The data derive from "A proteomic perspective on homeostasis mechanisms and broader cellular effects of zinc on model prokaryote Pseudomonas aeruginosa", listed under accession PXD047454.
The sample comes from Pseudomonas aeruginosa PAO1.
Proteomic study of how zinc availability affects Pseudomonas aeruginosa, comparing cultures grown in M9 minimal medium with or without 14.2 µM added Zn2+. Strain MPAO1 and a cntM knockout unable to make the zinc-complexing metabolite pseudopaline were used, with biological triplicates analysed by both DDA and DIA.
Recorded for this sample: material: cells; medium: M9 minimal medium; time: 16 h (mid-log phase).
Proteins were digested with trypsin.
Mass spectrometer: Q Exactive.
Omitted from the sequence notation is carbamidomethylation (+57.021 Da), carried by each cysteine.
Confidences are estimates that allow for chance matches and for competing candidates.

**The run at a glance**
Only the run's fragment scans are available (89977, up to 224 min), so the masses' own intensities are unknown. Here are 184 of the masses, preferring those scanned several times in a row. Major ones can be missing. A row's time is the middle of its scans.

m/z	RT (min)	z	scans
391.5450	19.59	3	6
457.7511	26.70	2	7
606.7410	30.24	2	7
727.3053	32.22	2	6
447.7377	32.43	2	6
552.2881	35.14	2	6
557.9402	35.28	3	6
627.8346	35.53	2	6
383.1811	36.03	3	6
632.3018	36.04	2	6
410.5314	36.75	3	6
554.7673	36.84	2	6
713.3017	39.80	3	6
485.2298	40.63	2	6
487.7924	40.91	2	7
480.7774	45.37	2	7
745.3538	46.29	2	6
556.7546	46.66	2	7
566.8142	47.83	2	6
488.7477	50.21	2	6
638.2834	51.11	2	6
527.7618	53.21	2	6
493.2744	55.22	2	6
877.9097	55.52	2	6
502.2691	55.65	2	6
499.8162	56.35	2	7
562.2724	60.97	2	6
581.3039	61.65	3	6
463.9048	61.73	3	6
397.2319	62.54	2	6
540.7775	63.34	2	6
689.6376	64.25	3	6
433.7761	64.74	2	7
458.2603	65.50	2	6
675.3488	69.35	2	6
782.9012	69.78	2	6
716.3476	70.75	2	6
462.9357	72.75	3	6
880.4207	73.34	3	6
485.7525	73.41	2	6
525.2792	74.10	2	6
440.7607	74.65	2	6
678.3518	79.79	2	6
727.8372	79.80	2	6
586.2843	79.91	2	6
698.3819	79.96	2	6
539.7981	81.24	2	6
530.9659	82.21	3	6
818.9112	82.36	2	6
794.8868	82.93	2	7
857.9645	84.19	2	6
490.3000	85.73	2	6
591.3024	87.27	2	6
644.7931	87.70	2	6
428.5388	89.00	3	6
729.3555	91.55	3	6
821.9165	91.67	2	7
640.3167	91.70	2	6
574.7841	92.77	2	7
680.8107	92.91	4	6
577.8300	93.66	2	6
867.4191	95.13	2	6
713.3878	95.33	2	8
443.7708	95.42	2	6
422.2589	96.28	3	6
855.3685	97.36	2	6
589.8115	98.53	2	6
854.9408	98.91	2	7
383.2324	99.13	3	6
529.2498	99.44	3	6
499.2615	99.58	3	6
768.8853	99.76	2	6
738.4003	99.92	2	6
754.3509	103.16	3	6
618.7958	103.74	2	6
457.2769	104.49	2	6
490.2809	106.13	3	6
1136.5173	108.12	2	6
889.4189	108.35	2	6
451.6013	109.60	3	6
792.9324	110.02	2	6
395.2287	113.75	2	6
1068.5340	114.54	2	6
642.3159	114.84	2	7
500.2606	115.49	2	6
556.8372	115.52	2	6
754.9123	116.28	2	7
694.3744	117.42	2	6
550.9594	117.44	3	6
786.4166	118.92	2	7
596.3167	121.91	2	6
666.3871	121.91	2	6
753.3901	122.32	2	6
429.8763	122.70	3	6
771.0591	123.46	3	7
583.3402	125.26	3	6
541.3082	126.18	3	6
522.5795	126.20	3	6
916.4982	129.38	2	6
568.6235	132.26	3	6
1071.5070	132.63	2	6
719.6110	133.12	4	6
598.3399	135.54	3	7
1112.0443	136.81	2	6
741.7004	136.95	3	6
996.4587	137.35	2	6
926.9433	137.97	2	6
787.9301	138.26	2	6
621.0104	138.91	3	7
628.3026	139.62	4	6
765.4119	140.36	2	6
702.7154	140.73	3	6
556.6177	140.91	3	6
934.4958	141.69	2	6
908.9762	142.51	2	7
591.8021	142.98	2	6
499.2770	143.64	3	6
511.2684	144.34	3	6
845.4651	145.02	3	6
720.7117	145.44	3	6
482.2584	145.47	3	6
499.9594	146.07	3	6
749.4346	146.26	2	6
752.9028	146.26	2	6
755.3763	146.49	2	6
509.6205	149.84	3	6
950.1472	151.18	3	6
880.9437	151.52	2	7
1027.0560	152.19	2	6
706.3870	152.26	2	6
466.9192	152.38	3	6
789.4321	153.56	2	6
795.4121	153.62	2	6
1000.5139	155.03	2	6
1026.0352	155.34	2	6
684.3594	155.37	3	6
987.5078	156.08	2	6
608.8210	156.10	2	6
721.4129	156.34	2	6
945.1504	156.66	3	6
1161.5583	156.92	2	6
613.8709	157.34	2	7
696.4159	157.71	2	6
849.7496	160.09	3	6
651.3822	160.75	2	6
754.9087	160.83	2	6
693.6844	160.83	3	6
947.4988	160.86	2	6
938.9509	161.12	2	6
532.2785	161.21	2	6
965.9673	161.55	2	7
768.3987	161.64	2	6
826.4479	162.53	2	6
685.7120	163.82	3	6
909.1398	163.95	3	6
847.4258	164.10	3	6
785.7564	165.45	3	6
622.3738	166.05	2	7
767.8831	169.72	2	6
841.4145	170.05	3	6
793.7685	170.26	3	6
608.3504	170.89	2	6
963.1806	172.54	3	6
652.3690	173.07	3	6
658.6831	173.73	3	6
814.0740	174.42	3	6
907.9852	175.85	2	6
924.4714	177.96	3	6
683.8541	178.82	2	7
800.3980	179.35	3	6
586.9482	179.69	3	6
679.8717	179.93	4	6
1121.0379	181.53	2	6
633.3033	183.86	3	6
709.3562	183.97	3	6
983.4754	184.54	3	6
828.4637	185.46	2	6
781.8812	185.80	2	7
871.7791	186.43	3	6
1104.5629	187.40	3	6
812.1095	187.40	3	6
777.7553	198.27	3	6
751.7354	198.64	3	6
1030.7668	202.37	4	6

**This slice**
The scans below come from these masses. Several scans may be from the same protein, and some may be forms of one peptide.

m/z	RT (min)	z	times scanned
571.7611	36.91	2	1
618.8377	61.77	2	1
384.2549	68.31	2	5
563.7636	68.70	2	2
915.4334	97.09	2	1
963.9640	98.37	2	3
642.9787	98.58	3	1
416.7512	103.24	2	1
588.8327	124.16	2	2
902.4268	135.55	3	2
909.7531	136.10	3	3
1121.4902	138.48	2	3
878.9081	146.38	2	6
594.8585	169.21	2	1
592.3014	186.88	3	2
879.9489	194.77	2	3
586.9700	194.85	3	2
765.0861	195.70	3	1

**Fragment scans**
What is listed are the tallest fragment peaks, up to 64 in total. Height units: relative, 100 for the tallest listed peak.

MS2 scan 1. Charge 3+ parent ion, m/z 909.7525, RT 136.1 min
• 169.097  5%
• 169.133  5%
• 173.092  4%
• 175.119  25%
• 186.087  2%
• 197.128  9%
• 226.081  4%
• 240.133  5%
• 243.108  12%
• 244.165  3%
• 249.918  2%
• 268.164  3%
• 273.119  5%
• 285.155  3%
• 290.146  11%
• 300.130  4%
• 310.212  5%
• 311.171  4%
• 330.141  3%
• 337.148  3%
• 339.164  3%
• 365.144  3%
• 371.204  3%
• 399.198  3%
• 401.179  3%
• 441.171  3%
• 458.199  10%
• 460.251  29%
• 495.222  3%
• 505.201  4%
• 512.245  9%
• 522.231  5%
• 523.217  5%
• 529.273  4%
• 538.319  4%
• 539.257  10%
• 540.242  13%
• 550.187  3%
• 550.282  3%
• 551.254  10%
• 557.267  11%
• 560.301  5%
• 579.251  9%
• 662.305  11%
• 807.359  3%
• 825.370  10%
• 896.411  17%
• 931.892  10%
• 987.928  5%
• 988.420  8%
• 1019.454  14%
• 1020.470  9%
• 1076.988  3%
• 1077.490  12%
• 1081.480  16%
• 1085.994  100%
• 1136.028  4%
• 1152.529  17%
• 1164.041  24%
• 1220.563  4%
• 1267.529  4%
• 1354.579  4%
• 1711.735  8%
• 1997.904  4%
Ion assignments:
175.119	y1
290.146	y2
460.251	y4
662.305	y6
825.370	y7
896.411	y8
1081.480	y10
1152.529	y11
1354.579	y13
987.928	y18^2
1085.994	y20^2
1164.041	y22^2
273.119	b3
401.179	b4
458.199	b5
557.267	b6
371.204	y3-18
807.359	y7-18
1076.988	y20-18^2
1077.490	y20-17^2
441.171	b5-17
539.257	b6-18
540.242	b6-17
529.273	a6
169.133	internal VP-28
186.087	internal QG
197.128	internal VP
243.108	internal NQ
285.155	internal QGV
300.130	internal NQG
310.212	internal PVI
330.141	internal SNQ
399.198	internal NQGV
560.301	internal PVILD(+21.98)
Rank 1: ASNQGVPVILDEQSDAGQAYSDAVDR plus a sodium ion in place of a proton (+21.982 Da), site not determined (prob. 90%)
Protein: Septum site-determining protein MinD (minD, Q9HYZ6)

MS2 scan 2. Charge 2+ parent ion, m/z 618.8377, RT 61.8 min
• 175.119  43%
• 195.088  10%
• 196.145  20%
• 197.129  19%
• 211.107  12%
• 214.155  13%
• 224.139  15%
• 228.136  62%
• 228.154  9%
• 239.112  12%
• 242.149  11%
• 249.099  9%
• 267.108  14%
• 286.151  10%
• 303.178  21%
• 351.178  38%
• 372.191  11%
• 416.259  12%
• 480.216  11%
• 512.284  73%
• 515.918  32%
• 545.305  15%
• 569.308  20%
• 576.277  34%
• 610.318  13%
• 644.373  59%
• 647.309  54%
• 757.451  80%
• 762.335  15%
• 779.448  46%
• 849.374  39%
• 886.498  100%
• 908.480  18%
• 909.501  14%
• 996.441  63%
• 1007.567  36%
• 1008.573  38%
Ion assignments:
175.119	y1
303.178	y2
416.259	y3
545.305	y4
644.373	y5
757.451	y6
886.498	y7
512.284	y8^2
569.308	y9^2
351.178	b3
480.216	b4
286.151	y2-17
576.277	b5-17
610.318	parent-17^2
239.112	internal HE-28
249.099	internal HE-18
267.108	internal HE
Rank 1: VNHELVEIQR (prob. 99%)
Protein: Glutamate synthase [NADPH] large chain (gltB, Q9HUD5)
Probable co-eluting peptide: QLFSDASGEQR [z=2] - b2 242.149, y6 647.309, y7 762.335, y8 849.374, y9 996.441

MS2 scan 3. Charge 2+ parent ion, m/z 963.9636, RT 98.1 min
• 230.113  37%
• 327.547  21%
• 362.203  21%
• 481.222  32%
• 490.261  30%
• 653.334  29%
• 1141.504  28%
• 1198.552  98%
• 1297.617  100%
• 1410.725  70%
Ion assignments:
362.203	y4
490.261	y6
1198.552	y12
1297.617	y13
230.113	b2
Rank 1: TQESAIVGNTCLYGATGGK (prob. 90%)
Protein: Glutamate synthase [NADPH] large chain (gltB, Q9HUD5)

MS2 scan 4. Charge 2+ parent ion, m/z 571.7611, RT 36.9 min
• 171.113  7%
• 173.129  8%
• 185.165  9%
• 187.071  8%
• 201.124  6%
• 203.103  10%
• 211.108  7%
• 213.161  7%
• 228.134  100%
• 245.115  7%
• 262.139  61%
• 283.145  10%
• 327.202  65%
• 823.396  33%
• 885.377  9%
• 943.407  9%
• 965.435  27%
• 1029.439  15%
Ion assignments:
885.377	y7
1029.439	y9
201.124	b2
965.435	y9-64
173.129	a2
Rank 1: ISGEAM(+15.99)EAYR (prob. 90%)
Protein: Glutamate synthase [NADPH] large chain (gltB, Q9HUD5)

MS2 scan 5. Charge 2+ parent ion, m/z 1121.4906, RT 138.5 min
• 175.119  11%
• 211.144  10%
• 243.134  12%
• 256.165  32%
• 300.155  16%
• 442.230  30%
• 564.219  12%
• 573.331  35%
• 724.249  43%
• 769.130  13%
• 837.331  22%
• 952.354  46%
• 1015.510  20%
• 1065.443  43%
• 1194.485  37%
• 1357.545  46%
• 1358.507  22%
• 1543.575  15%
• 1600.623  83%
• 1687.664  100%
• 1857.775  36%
Ion assignments:
175.119	y1
564.219	y4
724.249	y5
837.331	y6
952.354	y7
1065.443	y8
1194.485	y9
1357.545	y10
1600.623	y13
1687.664	y14
1857.775	y16
256.165	b3
442.230	b5
243.134	internal IE
300.155	internal IEG
Rank 1: AAIEGLSGGEYELDICNCDR (prob. 99%)
Protein: Glutamate synthase [NADPH] large chain (gltB, Q9HUD5)

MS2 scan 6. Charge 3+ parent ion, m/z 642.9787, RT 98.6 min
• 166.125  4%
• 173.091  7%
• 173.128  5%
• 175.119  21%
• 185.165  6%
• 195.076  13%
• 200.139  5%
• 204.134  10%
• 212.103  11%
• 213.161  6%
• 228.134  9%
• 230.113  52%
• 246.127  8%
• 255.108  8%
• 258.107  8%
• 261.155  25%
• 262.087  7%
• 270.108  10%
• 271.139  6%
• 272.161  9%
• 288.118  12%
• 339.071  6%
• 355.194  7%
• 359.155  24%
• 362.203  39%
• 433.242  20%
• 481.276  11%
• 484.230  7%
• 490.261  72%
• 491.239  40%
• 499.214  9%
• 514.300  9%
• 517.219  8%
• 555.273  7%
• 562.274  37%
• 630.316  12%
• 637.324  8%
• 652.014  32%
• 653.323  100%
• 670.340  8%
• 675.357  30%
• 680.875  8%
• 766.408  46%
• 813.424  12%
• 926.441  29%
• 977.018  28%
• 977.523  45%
The same neutral mass as scan 3, at another charge and at about the same time. Recurring here: that scan's b2, y4 and y6.
Ion assignments:
204.134	y2
261.155	y3
362.203	y4
433.242	y5
490.261	y6
653.323	y7
766.408	y8
926.441	y9
230.113	b2
359.155	b3
517.219	b5
173.091	y4-17^2
212.103	b2-18
499.214	b5-18
185.165	internal IV-28
213.161	internal IV
258.107	internal QE
262.087	internal TC
270.108	internal ESA-18
271.139	internal VGN
272.161	internal SAI
288.118	internal ESA
Rank 1: TQESAIVGNTCLYGATGGK (prob. 99%)
Protein: Glutamate synthase [NADPH] large chain (gltB, Q9HUD5)

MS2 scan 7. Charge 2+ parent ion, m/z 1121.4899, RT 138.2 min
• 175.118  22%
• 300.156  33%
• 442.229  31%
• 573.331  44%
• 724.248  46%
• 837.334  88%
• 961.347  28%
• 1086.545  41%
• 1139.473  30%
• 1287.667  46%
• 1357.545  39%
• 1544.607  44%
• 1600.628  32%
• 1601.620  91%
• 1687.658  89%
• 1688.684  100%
Same precursor as scan 5 and at about the same time. The peaks in common include that scan's b5, y1, y5, y6, y10, y13 and y14.
Ion assignments:
175.118	y1
724.248	y5
837.334	y6
1357.545	y10
1600.628	y13
1687.658	y14
442.229	b5
300.156	internal IEG
Rank 1: AAIEGLSGGEYELDICNCDR (prob. 90%)
Protein: Glutamate synthase [NADPH] large chain (gltB, Q9HUD5)

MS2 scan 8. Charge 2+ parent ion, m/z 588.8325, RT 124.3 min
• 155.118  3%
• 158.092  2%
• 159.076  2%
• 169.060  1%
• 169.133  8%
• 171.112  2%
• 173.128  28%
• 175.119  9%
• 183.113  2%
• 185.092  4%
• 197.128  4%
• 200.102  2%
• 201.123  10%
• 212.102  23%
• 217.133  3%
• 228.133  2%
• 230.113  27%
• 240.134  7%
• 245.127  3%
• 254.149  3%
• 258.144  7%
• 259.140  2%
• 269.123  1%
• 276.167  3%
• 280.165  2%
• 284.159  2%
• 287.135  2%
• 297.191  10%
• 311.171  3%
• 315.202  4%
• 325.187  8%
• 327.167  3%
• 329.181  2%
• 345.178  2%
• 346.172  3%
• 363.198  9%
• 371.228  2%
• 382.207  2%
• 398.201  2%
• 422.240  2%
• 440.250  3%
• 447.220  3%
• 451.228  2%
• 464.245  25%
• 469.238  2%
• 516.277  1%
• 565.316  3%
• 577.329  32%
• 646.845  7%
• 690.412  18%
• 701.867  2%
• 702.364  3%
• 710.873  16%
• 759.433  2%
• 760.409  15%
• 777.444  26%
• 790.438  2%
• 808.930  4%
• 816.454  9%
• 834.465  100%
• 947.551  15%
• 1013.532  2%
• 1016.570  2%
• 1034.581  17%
Ion assignments:
175.119	y1
276.167	y2
363.198	y3
464.245	y4
577.329	y5
690.412	y6
777.444	y7
834.465	y8
947.551	y9
1034.581	y10
230.113	b3
158.092	y1-17
259.140	y2-17
346.172	y3-17
447.220	y4-17
759.433	y7-18
816.454	y8-18
1016.570	y10-18
212.102	b3-18
325.187	b4-18
382.207	b5-18
469.238	b6-18
159.076	internal AS
171.112	internal LG
173.128	internal SL-28
183.113	internal SL-18
201.123	internal SL
240.134	internal SLG-18
258.144	internal SLG
329.181	internal ASLG
345.178	internal SLGS
371.228	internal LGSL
Rank 1: AASLGSLLTSTR (prob. 99%)
Protein: Glutamate synthase [NADPH] large chain (gltB, Q9HUD5)

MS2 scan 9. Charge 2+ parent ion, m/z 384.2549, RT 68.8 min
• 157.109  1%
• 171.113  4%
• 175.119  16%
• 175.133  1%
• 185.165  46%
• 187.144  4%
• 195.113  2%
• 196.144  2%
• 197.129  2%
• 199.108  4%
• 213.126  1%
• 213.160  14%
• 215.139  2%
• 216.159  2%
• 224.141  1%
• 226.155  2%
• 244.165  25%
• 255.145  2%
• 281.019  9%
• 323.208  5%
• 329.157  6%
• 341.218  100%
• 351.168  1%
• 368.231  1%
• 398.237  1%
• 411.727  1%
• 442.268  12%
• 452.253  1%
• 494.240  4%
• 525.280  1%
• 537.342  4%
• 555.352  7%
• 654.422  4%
Ion assignments:
244.165	y2
341.218	y3
442.268	y4
555.352	y5
654.422	y6
213.160	b2
226.155	y2-18
323.208	y3-18
213.126	y4-17^2
537.342	y5-18
185.165	a2
171.113	internal TP-28
187.144	internal IT-28
195.113	internal PP
197.129	internal IT-18
199.108	internal TP
215.139	internal IT
Rank 1: LVITPPK (prob. 99%)
Protein: Glutamate synthase [NADPH] large chain (gltB, Q9HUD5)

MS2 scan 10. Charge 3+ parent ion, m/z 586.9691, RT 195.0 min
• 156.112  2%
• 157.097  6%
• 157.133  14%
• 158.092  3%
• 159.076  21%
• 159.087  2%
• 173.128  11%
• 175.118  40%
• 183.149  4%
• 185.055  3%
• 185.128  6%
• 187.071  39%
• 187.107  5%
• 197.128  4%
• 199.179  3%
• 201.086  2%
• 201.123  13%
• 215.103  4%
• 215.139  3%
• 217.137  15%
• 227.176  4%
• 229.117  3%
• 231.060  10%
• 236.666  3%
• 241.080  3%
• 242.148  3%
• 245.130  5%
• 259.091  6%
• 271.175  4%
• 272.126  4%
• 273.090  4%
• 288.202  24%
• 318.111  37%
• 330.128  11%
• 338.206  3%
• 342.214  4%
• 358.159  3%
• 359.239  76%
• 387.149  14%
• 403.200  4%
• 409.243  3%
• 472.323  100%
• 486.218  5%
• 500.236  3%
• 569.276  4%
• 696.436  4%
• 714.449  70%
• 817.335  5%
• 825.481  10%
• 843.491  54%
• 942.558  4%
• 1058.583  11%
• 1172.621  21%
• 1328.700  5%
Ion assignments:
175.118	y1
288.202	y2
359.239	y3
472.323	y4
236.666	y4^2
714.449	y6
843.491	y7
942.558	y8
1172.621	y10
1328.700	y12
187.071	b2
318.111	b3
817.335	b8
158.092	y1-17
271.175	y2-17
342.214	y3-17
696.436	y6-18
825.481	y7-18
569.276	b6-18
159.076	a2
157.097	internal GV
157.133	internal LA-28
185.128	internal LA
187.107	internal VD-28
199.179	internal IL-28
201.123	internal VE-28
215.103	internal VD
217.137	internal ML-28
227.176	internal IL
229.117	internal VE
231.060	internal DD
241.080	internal EE-18
245.130	internal ML
259.091	internal EE
272.126	internal GVD
330.128	internal VDD
358.159	internal VEE
387.149	internal GVDD
Rank 1: GEMLGVDDVEEILAIR (prob. 99%)
Protein: Septum site-determining protein MinD (minD, Q9HYZ6)

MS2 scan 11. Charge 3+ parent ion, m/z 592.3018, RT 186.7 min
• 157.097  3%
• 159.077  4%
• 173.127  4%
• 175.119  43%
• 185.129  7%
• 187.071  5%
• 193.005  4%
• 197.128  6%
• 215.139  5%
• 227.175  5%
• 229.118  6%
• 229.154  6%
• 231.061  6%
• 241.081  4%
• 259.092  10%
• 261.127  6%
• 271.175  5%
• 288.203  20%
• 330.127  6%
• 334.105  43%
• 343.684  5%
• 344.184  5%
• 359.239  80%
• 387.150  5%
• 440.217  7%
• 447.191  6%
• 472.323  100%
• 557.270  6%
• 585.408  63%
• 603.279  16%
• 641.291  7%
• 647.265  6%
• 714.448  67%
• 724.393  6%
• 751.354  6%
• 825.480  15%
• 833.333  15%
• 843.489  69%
Relative to scan 10, the neutral mass is about 16.00 Da heavier. The peaks in common include scan 10's b2, y1, y2, y3, y4, y6 and y7. Moved by the same mass: that scan's b3 to 334.105, b8 to 833.333.
Ion assignments:
175.119	y1
288.203	y2
359.239	y3
472.323	y4
585.408	y5
714.448	y6
843.489	y7
187.071	b2
334.105	b3
447.191	b4
603.279	b6
833.333	b8
271.175	y2-17
825.480	y7-18
440.217	b5-64
159.077	a2
157.097	internal GV
185.129	internal LA
227.175	internal IL
229.118	internal VE
231.061	internal DD
241.081	internal EE-18
259.092	internal EE
261.127	internal M(+15.99)L
330.127	internal VDD
387.150	internal GVDD
Rank 1: GEM(+15.99)LGVDDVEEILAIR (prob. 99%)
Protein: Septum site-determining protein MinD (minD, Q9HYZ6)

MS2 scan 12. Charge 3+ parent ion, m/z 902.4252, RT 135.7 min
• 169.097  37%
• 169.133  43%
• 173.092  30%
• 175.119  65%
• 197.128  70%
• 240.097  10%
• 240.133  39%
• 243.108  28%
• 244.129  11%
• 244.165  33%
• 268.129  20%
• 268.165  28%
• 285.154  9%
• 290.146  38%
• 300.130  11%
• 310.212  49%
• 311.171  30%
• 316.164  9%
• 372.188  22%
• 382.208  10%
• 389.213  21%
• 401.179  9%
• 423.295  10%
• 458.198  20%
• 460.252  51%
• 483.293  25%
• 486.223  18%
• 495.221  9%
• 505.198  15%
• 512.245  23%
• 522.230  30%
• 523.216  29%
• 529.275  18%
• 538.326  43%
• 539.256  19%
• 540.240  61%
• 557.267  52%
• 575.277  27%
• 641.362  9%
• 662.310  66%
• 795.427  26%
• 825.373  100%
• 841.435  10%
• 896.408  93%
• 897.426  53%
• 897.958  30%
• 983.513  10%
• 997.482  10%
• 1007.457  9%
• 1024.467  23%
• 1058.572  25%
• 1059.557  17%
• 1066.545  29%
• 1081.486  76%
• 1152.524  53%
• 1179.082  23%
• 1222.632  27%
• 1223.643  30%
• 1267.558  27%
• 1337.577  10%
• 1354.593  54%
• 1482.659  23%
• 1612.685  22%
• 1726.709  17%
Relative to scan 1, the neutral mass is about 21.98 Da lighter. The peaks in common include that scan's y2, y4, y6, y7, y8, y10, y11 and y13.
Ion assignments:
175.119	y1
290.146	y2
389.213	y3
460.252	y4
575.277	y5
662.310	y6
825.373	y7
896.408	y8
1024.467	y9
1081.486	y10
1152.524	y11
1267.558	y12
1354.593	y13
1482.659	y14
1726.709	y16
401.179	b4
458.198	b5
557.267	b6
372.188	y3-17
539.256	b6-18
540.240	b6-17
529.275	a6
169.133	internal VP-28
197.128	internal VP
243.108	internal NQ
285.154	internal QGV
300.130	internal NQG
310.212	internal PVI
382.208	internal QGVP
423.295	internal PVIL
486.223	internal LDEQ
538.326	internal PVILD
Rank 1: ASNQGVPVILDEQSDAGQAYSDAVDR (prob. 99%)
Protein: Septum site-determining protein MinD (minD, Q9HYZ6)

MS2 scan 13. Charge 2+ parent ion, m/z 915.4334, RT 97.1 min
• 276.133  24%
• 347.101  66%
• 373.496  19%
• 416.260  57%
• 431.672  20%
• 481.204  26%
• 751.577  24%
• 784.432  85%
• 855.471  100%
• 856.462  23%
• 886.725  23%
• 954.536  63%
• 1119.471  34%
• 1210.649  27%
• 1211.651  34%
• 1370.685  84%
Ion assignments:
416.260	y4
784.432	y8
855.471	y9
954.536	y10
1210.649	y13
1370.685	y14
347.101	b3
1211.651	y13 13C
Rank 1: DACICGQAVAPVGDGIAR (prob. 90%)
Protein: SUI1 domain-containing protein (PA4840, Q9HUX0)

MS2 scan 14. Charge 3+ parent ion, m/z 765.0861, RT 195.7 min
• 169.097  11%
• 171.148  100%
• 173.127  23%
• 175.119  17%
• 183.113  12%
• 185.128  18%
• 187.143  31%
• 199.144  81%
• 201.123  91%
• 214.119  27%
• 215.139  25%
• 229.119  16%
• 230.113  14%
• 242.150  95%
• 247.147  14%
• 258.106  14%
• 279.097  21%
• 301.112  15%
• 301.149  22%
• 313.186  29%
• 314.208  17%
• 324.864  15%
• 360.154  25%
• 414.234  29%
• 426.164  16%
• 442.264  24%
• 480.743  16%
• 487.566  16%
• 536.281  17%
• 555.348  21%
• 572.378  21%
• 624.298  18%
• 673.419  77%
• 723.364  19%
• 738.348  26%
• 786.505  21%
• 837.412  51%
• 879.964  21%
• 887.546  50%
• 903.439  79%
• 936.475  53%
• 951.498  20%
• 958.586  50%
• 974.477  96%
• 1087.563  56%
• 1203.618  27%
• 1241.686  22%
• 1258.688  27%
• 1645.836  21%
Ion assignments:
187.143	y3^2
572.378	y5
673.419	y6
786.505	y7
887.546	y8
958.586	y9
1258.688	y12
199.144	b2
624.298	b5
723.364	b6
837.412	b7
936.475	b8
555.348	y5-17
171.148	a2
258.106	internal GEA
301.112	internal NGE
301.149	internal TQA
313.186	internal VNV
414.234	internal LTQA
426.164	internal YDF
Rank 1: VVYDFVNVVNGEATLTQALIK (prob. 99%)
Protein: Septum site-determining protein MinD (minD, Q9HYZ6)

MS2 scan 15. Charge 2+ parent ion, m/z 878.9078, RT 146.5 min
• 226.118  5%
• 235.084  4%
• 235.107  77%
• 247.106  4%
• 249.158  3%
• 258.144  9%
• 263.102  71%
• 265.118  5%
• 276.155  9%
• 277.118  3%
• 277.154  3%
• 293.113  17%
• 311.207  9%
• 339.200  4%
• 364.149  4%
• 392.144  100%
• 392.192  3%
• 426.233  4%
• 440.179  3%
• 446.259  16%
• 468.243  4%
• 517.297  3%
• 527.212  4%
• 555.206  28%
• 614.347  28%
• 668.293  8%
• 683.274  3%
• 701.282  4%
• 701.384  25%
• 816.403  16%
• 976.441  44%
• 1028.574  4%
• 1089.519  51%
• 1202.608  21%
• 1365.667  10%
Ion assignments:
276.155	y2
446.259	y4
517.297	y5
614.347	y6
701.384	y7
816.403	y8
976.441	y9
1089.519	y10
1202.608	y11
1365.667	y12
263.102	b2
392.144	b3
555.206	b4
668.293	b5
258.144	y2-18
235.107	a2
364.149	a3
527.212	a4
226.118	internal PAG
249.158	internal YI-28
265.118	internal EY-28
277.118	internal FE
277.154	internal YI
293.113	internal EY
339.200	internal PAGI
440.179	internal FEY
468.243	internal PAGIE
Rank 1: DFEYIICDSPAGIEK (prob. 99%)
Protein: Septum site-determining protein MinD (minD, Q9HYZ6)

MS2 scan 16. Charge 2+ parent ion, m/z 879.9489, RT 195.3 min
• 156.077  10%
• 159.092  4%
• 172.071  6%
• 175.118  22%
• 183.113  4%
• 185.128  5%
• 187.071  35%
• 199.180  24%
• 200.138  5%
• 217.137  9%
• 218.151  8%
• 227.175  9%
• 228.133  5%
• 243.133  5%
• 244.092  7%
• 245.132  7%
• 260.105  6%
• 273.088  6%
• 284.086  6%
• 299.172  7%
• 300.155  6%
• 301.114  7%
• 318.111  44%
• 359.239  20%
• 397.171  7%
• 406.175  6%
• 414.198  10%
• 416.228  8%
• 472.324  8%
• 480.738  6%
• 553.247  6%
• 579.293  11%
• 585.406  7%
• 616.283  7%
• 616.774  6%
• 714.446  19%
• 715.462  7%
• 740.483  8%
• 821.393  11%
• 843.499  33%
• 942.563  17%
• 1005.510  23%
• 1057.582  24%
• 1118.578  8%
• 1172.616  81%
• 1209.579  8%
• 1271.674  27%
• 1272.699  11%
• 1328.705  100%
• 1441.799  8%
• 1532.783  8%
Same neutral mass as scan 10, at another charge and at about the same time. Recurring here: that scan's y1, y3, y4, y6, y7, y8, y10 and y12.
Ion assignments:
175.118	y1
359.239	y3
472.324	y4
585.406	y5
714.446	y6
843.499	y7
942.563	y8
1057.582	y9
1172.616	y10
1271.674	y11
1328.705	y12
1441.799	y13
187.071	b2
318.111	b3
185.128	internal LA
199.180	internal IL-28
217.137	internal ML-28
227.175	internal IL
243.133	internal EI
245.132	internal ML
Rank 1: GEMLGVDDVEEILAIR (prob. 99%)
Protein: Septum site-determining protein MinD (minD, Q9HYZ6)

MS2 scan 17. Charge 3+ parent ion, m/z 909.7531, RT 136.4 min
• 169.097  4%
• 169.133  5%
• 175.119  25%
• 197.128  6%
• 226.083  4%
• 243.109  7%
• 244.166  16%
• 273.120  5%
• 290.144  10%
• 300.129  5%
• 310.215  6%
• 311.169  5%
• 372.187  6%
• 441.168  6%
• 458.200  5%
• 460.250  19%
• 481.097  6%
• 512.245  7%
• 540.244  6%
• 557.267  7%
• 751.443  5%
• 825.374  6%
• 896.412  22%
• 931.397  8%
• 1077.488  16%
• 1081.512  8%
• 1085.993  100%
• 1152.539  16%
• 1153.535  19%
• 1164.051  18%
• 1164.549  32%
Ion assignments:
175.119	y1
290.144	y2
460.250	y4
825.374	y7
896.412	y8
1152.539	y11
931.397	y17^2
1085.993	y20^2
1164.051	y22^2
273.120	b3
458.200	b5
557.267	b6
372.187	y3-17
1077.488	y20-17^2
441.168	b5-17
540.244	b6-17
169.133	internal VP-28
197.128	internal VP
243.109	internal NQ
300.129	internal NQG
310.215	internal PVI
1153.535	y11 13C
1164.549	y22^2 13C
Rank 1: ASNQGVPVILDEQSDAGQAYSDAVDR with a sodium ion in place of a proton (+21.982 Da) (unlocalised) (prob. 40%)
Protein: Septum site-determining protein MinD (minD, Q9HYZ6), if the peptide is right

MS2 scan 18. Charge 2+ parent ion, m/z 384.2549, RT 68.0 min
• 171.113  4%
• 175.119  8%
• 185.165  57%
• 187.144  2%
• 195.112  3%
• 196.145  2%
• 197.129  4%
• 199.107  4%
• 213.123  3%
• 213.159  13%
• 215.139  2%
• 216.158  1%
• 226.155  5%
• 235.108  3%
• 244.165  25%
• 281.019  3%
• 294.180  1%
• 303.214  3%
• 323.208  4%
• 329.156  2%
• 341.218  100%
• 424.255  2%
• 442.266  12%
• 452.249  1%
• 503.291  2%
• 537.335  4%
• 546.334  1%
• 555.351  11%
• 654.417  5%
Same precursor as scan 9. The peaks in common include scan 9's b2, y2, y3, y4, y5 and y6.
Ion assignments:
244.165	y2
341.218	y3
442.266	y4
555.351	y5
654.417	y6
213.159	b2
226.155	y2-18
323.208	y3-18
424.255	y4-18
213.123	y4-17^2
537.335	y5-18
185.165	a2
171.113	internal TP-28
187.144	internal IT-28
195.112	internal PP
197.129	internal IT-18
199.107	internal TP
215.139	internal IT
Rank 1: LVITPPK (prob. 99%)
Protein: Glutamate synthase [NADPH] large chain (gltB, Q9HUD5)

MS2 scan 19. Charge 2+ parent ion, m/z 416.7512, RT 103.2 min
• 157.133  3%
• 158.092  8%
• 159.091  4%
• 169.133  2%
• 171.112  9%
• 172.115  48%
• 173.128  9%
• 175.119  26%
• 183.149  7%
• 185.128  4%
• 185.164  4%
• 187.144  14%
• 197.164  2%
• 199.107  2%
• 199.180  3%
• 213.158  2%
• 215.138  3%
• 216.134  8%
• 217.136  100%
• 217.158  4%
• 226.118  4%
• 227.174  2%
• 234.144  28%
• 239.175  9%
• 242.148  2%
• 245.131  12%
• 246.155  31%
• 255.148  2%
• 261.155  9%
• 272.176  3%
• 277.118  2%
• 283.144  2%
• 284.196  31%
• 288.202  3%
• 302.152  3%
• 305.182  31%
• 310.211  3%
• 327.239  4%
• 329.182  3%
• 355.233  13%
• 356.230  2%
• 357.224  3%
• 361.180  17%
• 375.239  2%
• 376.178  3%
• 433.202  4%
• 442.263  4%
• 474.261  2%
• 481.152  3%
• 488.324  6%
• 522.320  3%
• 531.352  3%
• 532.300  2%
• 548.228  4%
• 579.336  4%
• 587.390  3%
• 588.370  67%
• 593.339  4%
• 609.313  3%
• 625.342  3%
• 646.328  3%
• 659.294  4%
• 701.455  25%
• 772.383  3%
Ion assignments:
234.144	y2
305.182	y3
531.352	y5
588.370	y6
701.455	y7
245.131	b2
302.152	b3
216.134	y2-18
217.136	a2
157.133	internal LA-28
171.112	internal LG
185.128	internal LA
199.180	internal LL-28
227.174	internal LL
284.196	internal LGL
355.233	internal GLLA
Rank 1: MLGLLASK (prob. 98%)
Protein: Septum site-determining protein MinD (minD, Q9HYZ6)

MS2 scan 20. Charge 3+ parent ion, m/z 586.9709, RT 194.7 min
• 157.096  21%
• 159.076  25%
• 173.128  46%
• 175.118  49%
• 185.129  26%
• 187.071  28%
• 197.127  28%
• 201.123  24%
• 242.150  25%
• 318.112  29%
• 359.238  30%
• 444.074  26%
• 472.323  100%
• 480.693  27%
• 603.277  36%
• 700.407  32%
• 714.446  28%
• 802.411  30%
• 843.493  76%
The same precursor as scan 10 and at about the same time. Recurring here: that scan's b2, b3, y1, y3, y4, y6 and y7.
Ion assignments:
175.118	y1
359.238	y3
472.323	y4
714.446	y6
843.493	y7
187.071	b2
318.112	b3
159.076	a2
157.096	internal GV
185.129	internal LA
Rank 1: GEMLGVDDVEEILAIR (prob. 90%)
Protein: Septum site-determining protein MinD (minD, Q9HYZ6)

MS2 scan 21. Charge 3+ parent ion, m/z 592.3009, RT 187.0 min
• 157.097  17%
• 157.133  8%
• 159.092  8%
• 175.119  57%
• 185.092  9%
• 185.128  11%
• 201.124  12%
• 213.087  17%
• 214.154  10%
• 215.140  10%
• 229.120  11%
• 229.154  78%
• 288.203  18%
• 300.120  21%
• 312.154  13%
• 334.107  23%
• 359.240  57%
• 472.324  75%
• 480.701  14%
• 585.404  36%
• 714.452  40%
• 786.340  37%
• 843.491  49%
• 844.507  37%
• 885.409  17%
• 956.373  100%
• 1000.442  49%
The same precursor as scan 11 and at about the same time. Shared peaks include scan 11's b3, y1, y2, y3, y4, y5, y6 and y7.
Ion assignments:
175.119	y1
288.203	y2
359.240	y3
472.324	y4
585.404	y5
714.452	y6
843.491	y7
334.107	b3
157.097	internal GV
157.133	internal LA-28
185.128	internal LA
201.124	internal VE-28
229.120	internal VE
Rank 1: GEM(+15.99)LGVDDVEEILAIR (prob. 99%)
Protein: Septum site-determining protein MinD (minD, Q9HYZ6)

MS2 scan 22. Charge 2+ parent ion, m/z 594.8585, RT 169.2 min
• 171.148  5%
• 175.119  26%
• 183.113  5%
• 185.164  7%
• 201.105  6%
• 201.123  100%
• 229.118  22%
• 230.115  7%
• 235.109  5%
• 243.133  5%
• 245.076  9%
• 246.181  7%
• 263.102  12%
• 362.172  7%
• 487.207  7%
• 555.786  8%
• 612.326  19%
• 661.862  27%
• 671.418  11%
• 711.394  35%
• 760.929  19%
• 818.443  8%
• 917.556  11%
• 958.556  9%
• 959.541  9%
Ion assignments: no assignments
Rank 1: not identified

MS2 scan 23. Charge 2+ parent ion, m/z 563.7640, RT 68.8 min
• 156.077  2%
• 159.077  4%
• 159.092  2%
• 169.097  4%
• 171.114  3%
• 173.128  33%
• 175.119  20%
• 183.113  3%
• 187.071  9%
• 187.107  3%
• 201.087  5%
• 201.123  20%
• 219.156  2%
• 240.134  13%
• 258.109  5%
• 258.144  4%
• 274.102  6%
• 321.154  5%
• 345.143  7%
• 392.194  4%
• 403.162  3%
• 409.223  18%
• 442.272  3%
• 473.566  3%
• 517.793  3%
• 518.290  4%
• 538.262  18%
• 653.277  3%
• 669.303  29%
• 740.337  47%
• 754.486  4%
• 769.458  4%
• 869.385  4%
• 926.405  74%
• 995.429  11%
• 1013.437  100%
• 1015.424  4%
Compared with scan 4, the neutral mass is about 15.99 Da lighter. Shared peaks include that scan's b2. Moved by the same mass: that scan's y7 to 869.385, y9 to 1013.437.
Ion assignments:
175.119	y1
409.223	y3
538.262	y4
669.303	y5
740.337	y6
869.385	y7
926.405	y8
1013.437	y9
201.123	b2
258.144	b3
321.154	y2-17
392.194	y3-17
995.429	y9-18
183.113	b2-18
240.134	b3-18
173.128	a2
159.077	internal GE-28
187.071	internal GE
201.087	internal EA
258.109	internal GEA
274.102	internal SGE
345.143	internal SGEA
403.162	internal AMEA
Rank 1: ISGEAMEAYR (prob. 99%)
Protein: Glutamate synthase [NADPH] large chain (gltB, Q9HUD5)

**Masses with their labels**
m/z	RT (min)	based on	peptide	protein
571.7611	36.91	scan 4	ISGEAM(+15.99)EAYR	gltB
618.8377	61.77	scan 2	VNHELVEIQR	gltB
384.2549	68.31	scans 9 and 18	LVITPPK	gltB
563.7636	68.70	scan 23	ISGEAMEAYR	gltB
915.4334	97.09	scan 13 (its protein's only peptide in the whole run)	DACICGQAVAPVGDGIAR	SUI1 domain-containing protein (Q9HUX0) (rests on one peptide)
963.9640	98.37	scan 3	TQESAIVGNTCLYGATGGK	gltB
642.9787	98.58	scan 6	TQESAIVGNTCLYGATGGK	gltB
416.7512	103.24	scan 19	MLGLLASK	minD
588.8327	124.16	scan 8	AASLGSLLTSTR	gltB
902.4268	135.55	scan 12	ASNQGVPVILDEQSDAGQAYSDAVDR	minD
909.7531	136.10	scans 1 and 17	ASNQGVPVILDEQSDAGQAYSDAVDR, carrying a sodium ion in place of a proton (+21.982 Da) at an undetermined site	minD
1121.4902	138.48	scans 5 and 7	AAIEGLSGGEYELDICNCDR	gltB
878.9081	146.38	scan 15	DFEYIICDSPAGIEK	minD
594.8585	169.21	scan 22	unlabelled	-
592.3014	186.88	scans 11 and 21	GEM(+15.99)LGVDDVEEILAIR	minD
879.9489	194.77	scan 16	GEMLGVDDVEEILAIR	minD
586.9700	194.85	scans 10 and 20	GEMLGVDDVEEILAIR	minD
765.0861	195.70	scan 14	VVYDFVNVVNGEATLTQALIK	minD

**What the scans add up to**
- Scans 1, 10, 11, 12, 14, 15, 16, 19, 20 and 21: 5 peptides of Septum site-determining protein MinD (minD, Q9HYZ6). These scans cover residues 56-76, 112-126, 155-162, 190-205 and 219-244 of its 271 residues. Scan 17 may belong here too.
- Scans 2, 3, 4, 5, 6, 7, 8, 9, 18 and 23: 6 peptides of Glutamate synthase [NADPH] large chain (gltB, Q9HUD5). These scans cover residues 1223-1242, 1307-1313, 1319-1337, 1407-1426 and 1466-1477 of its 1481 residues.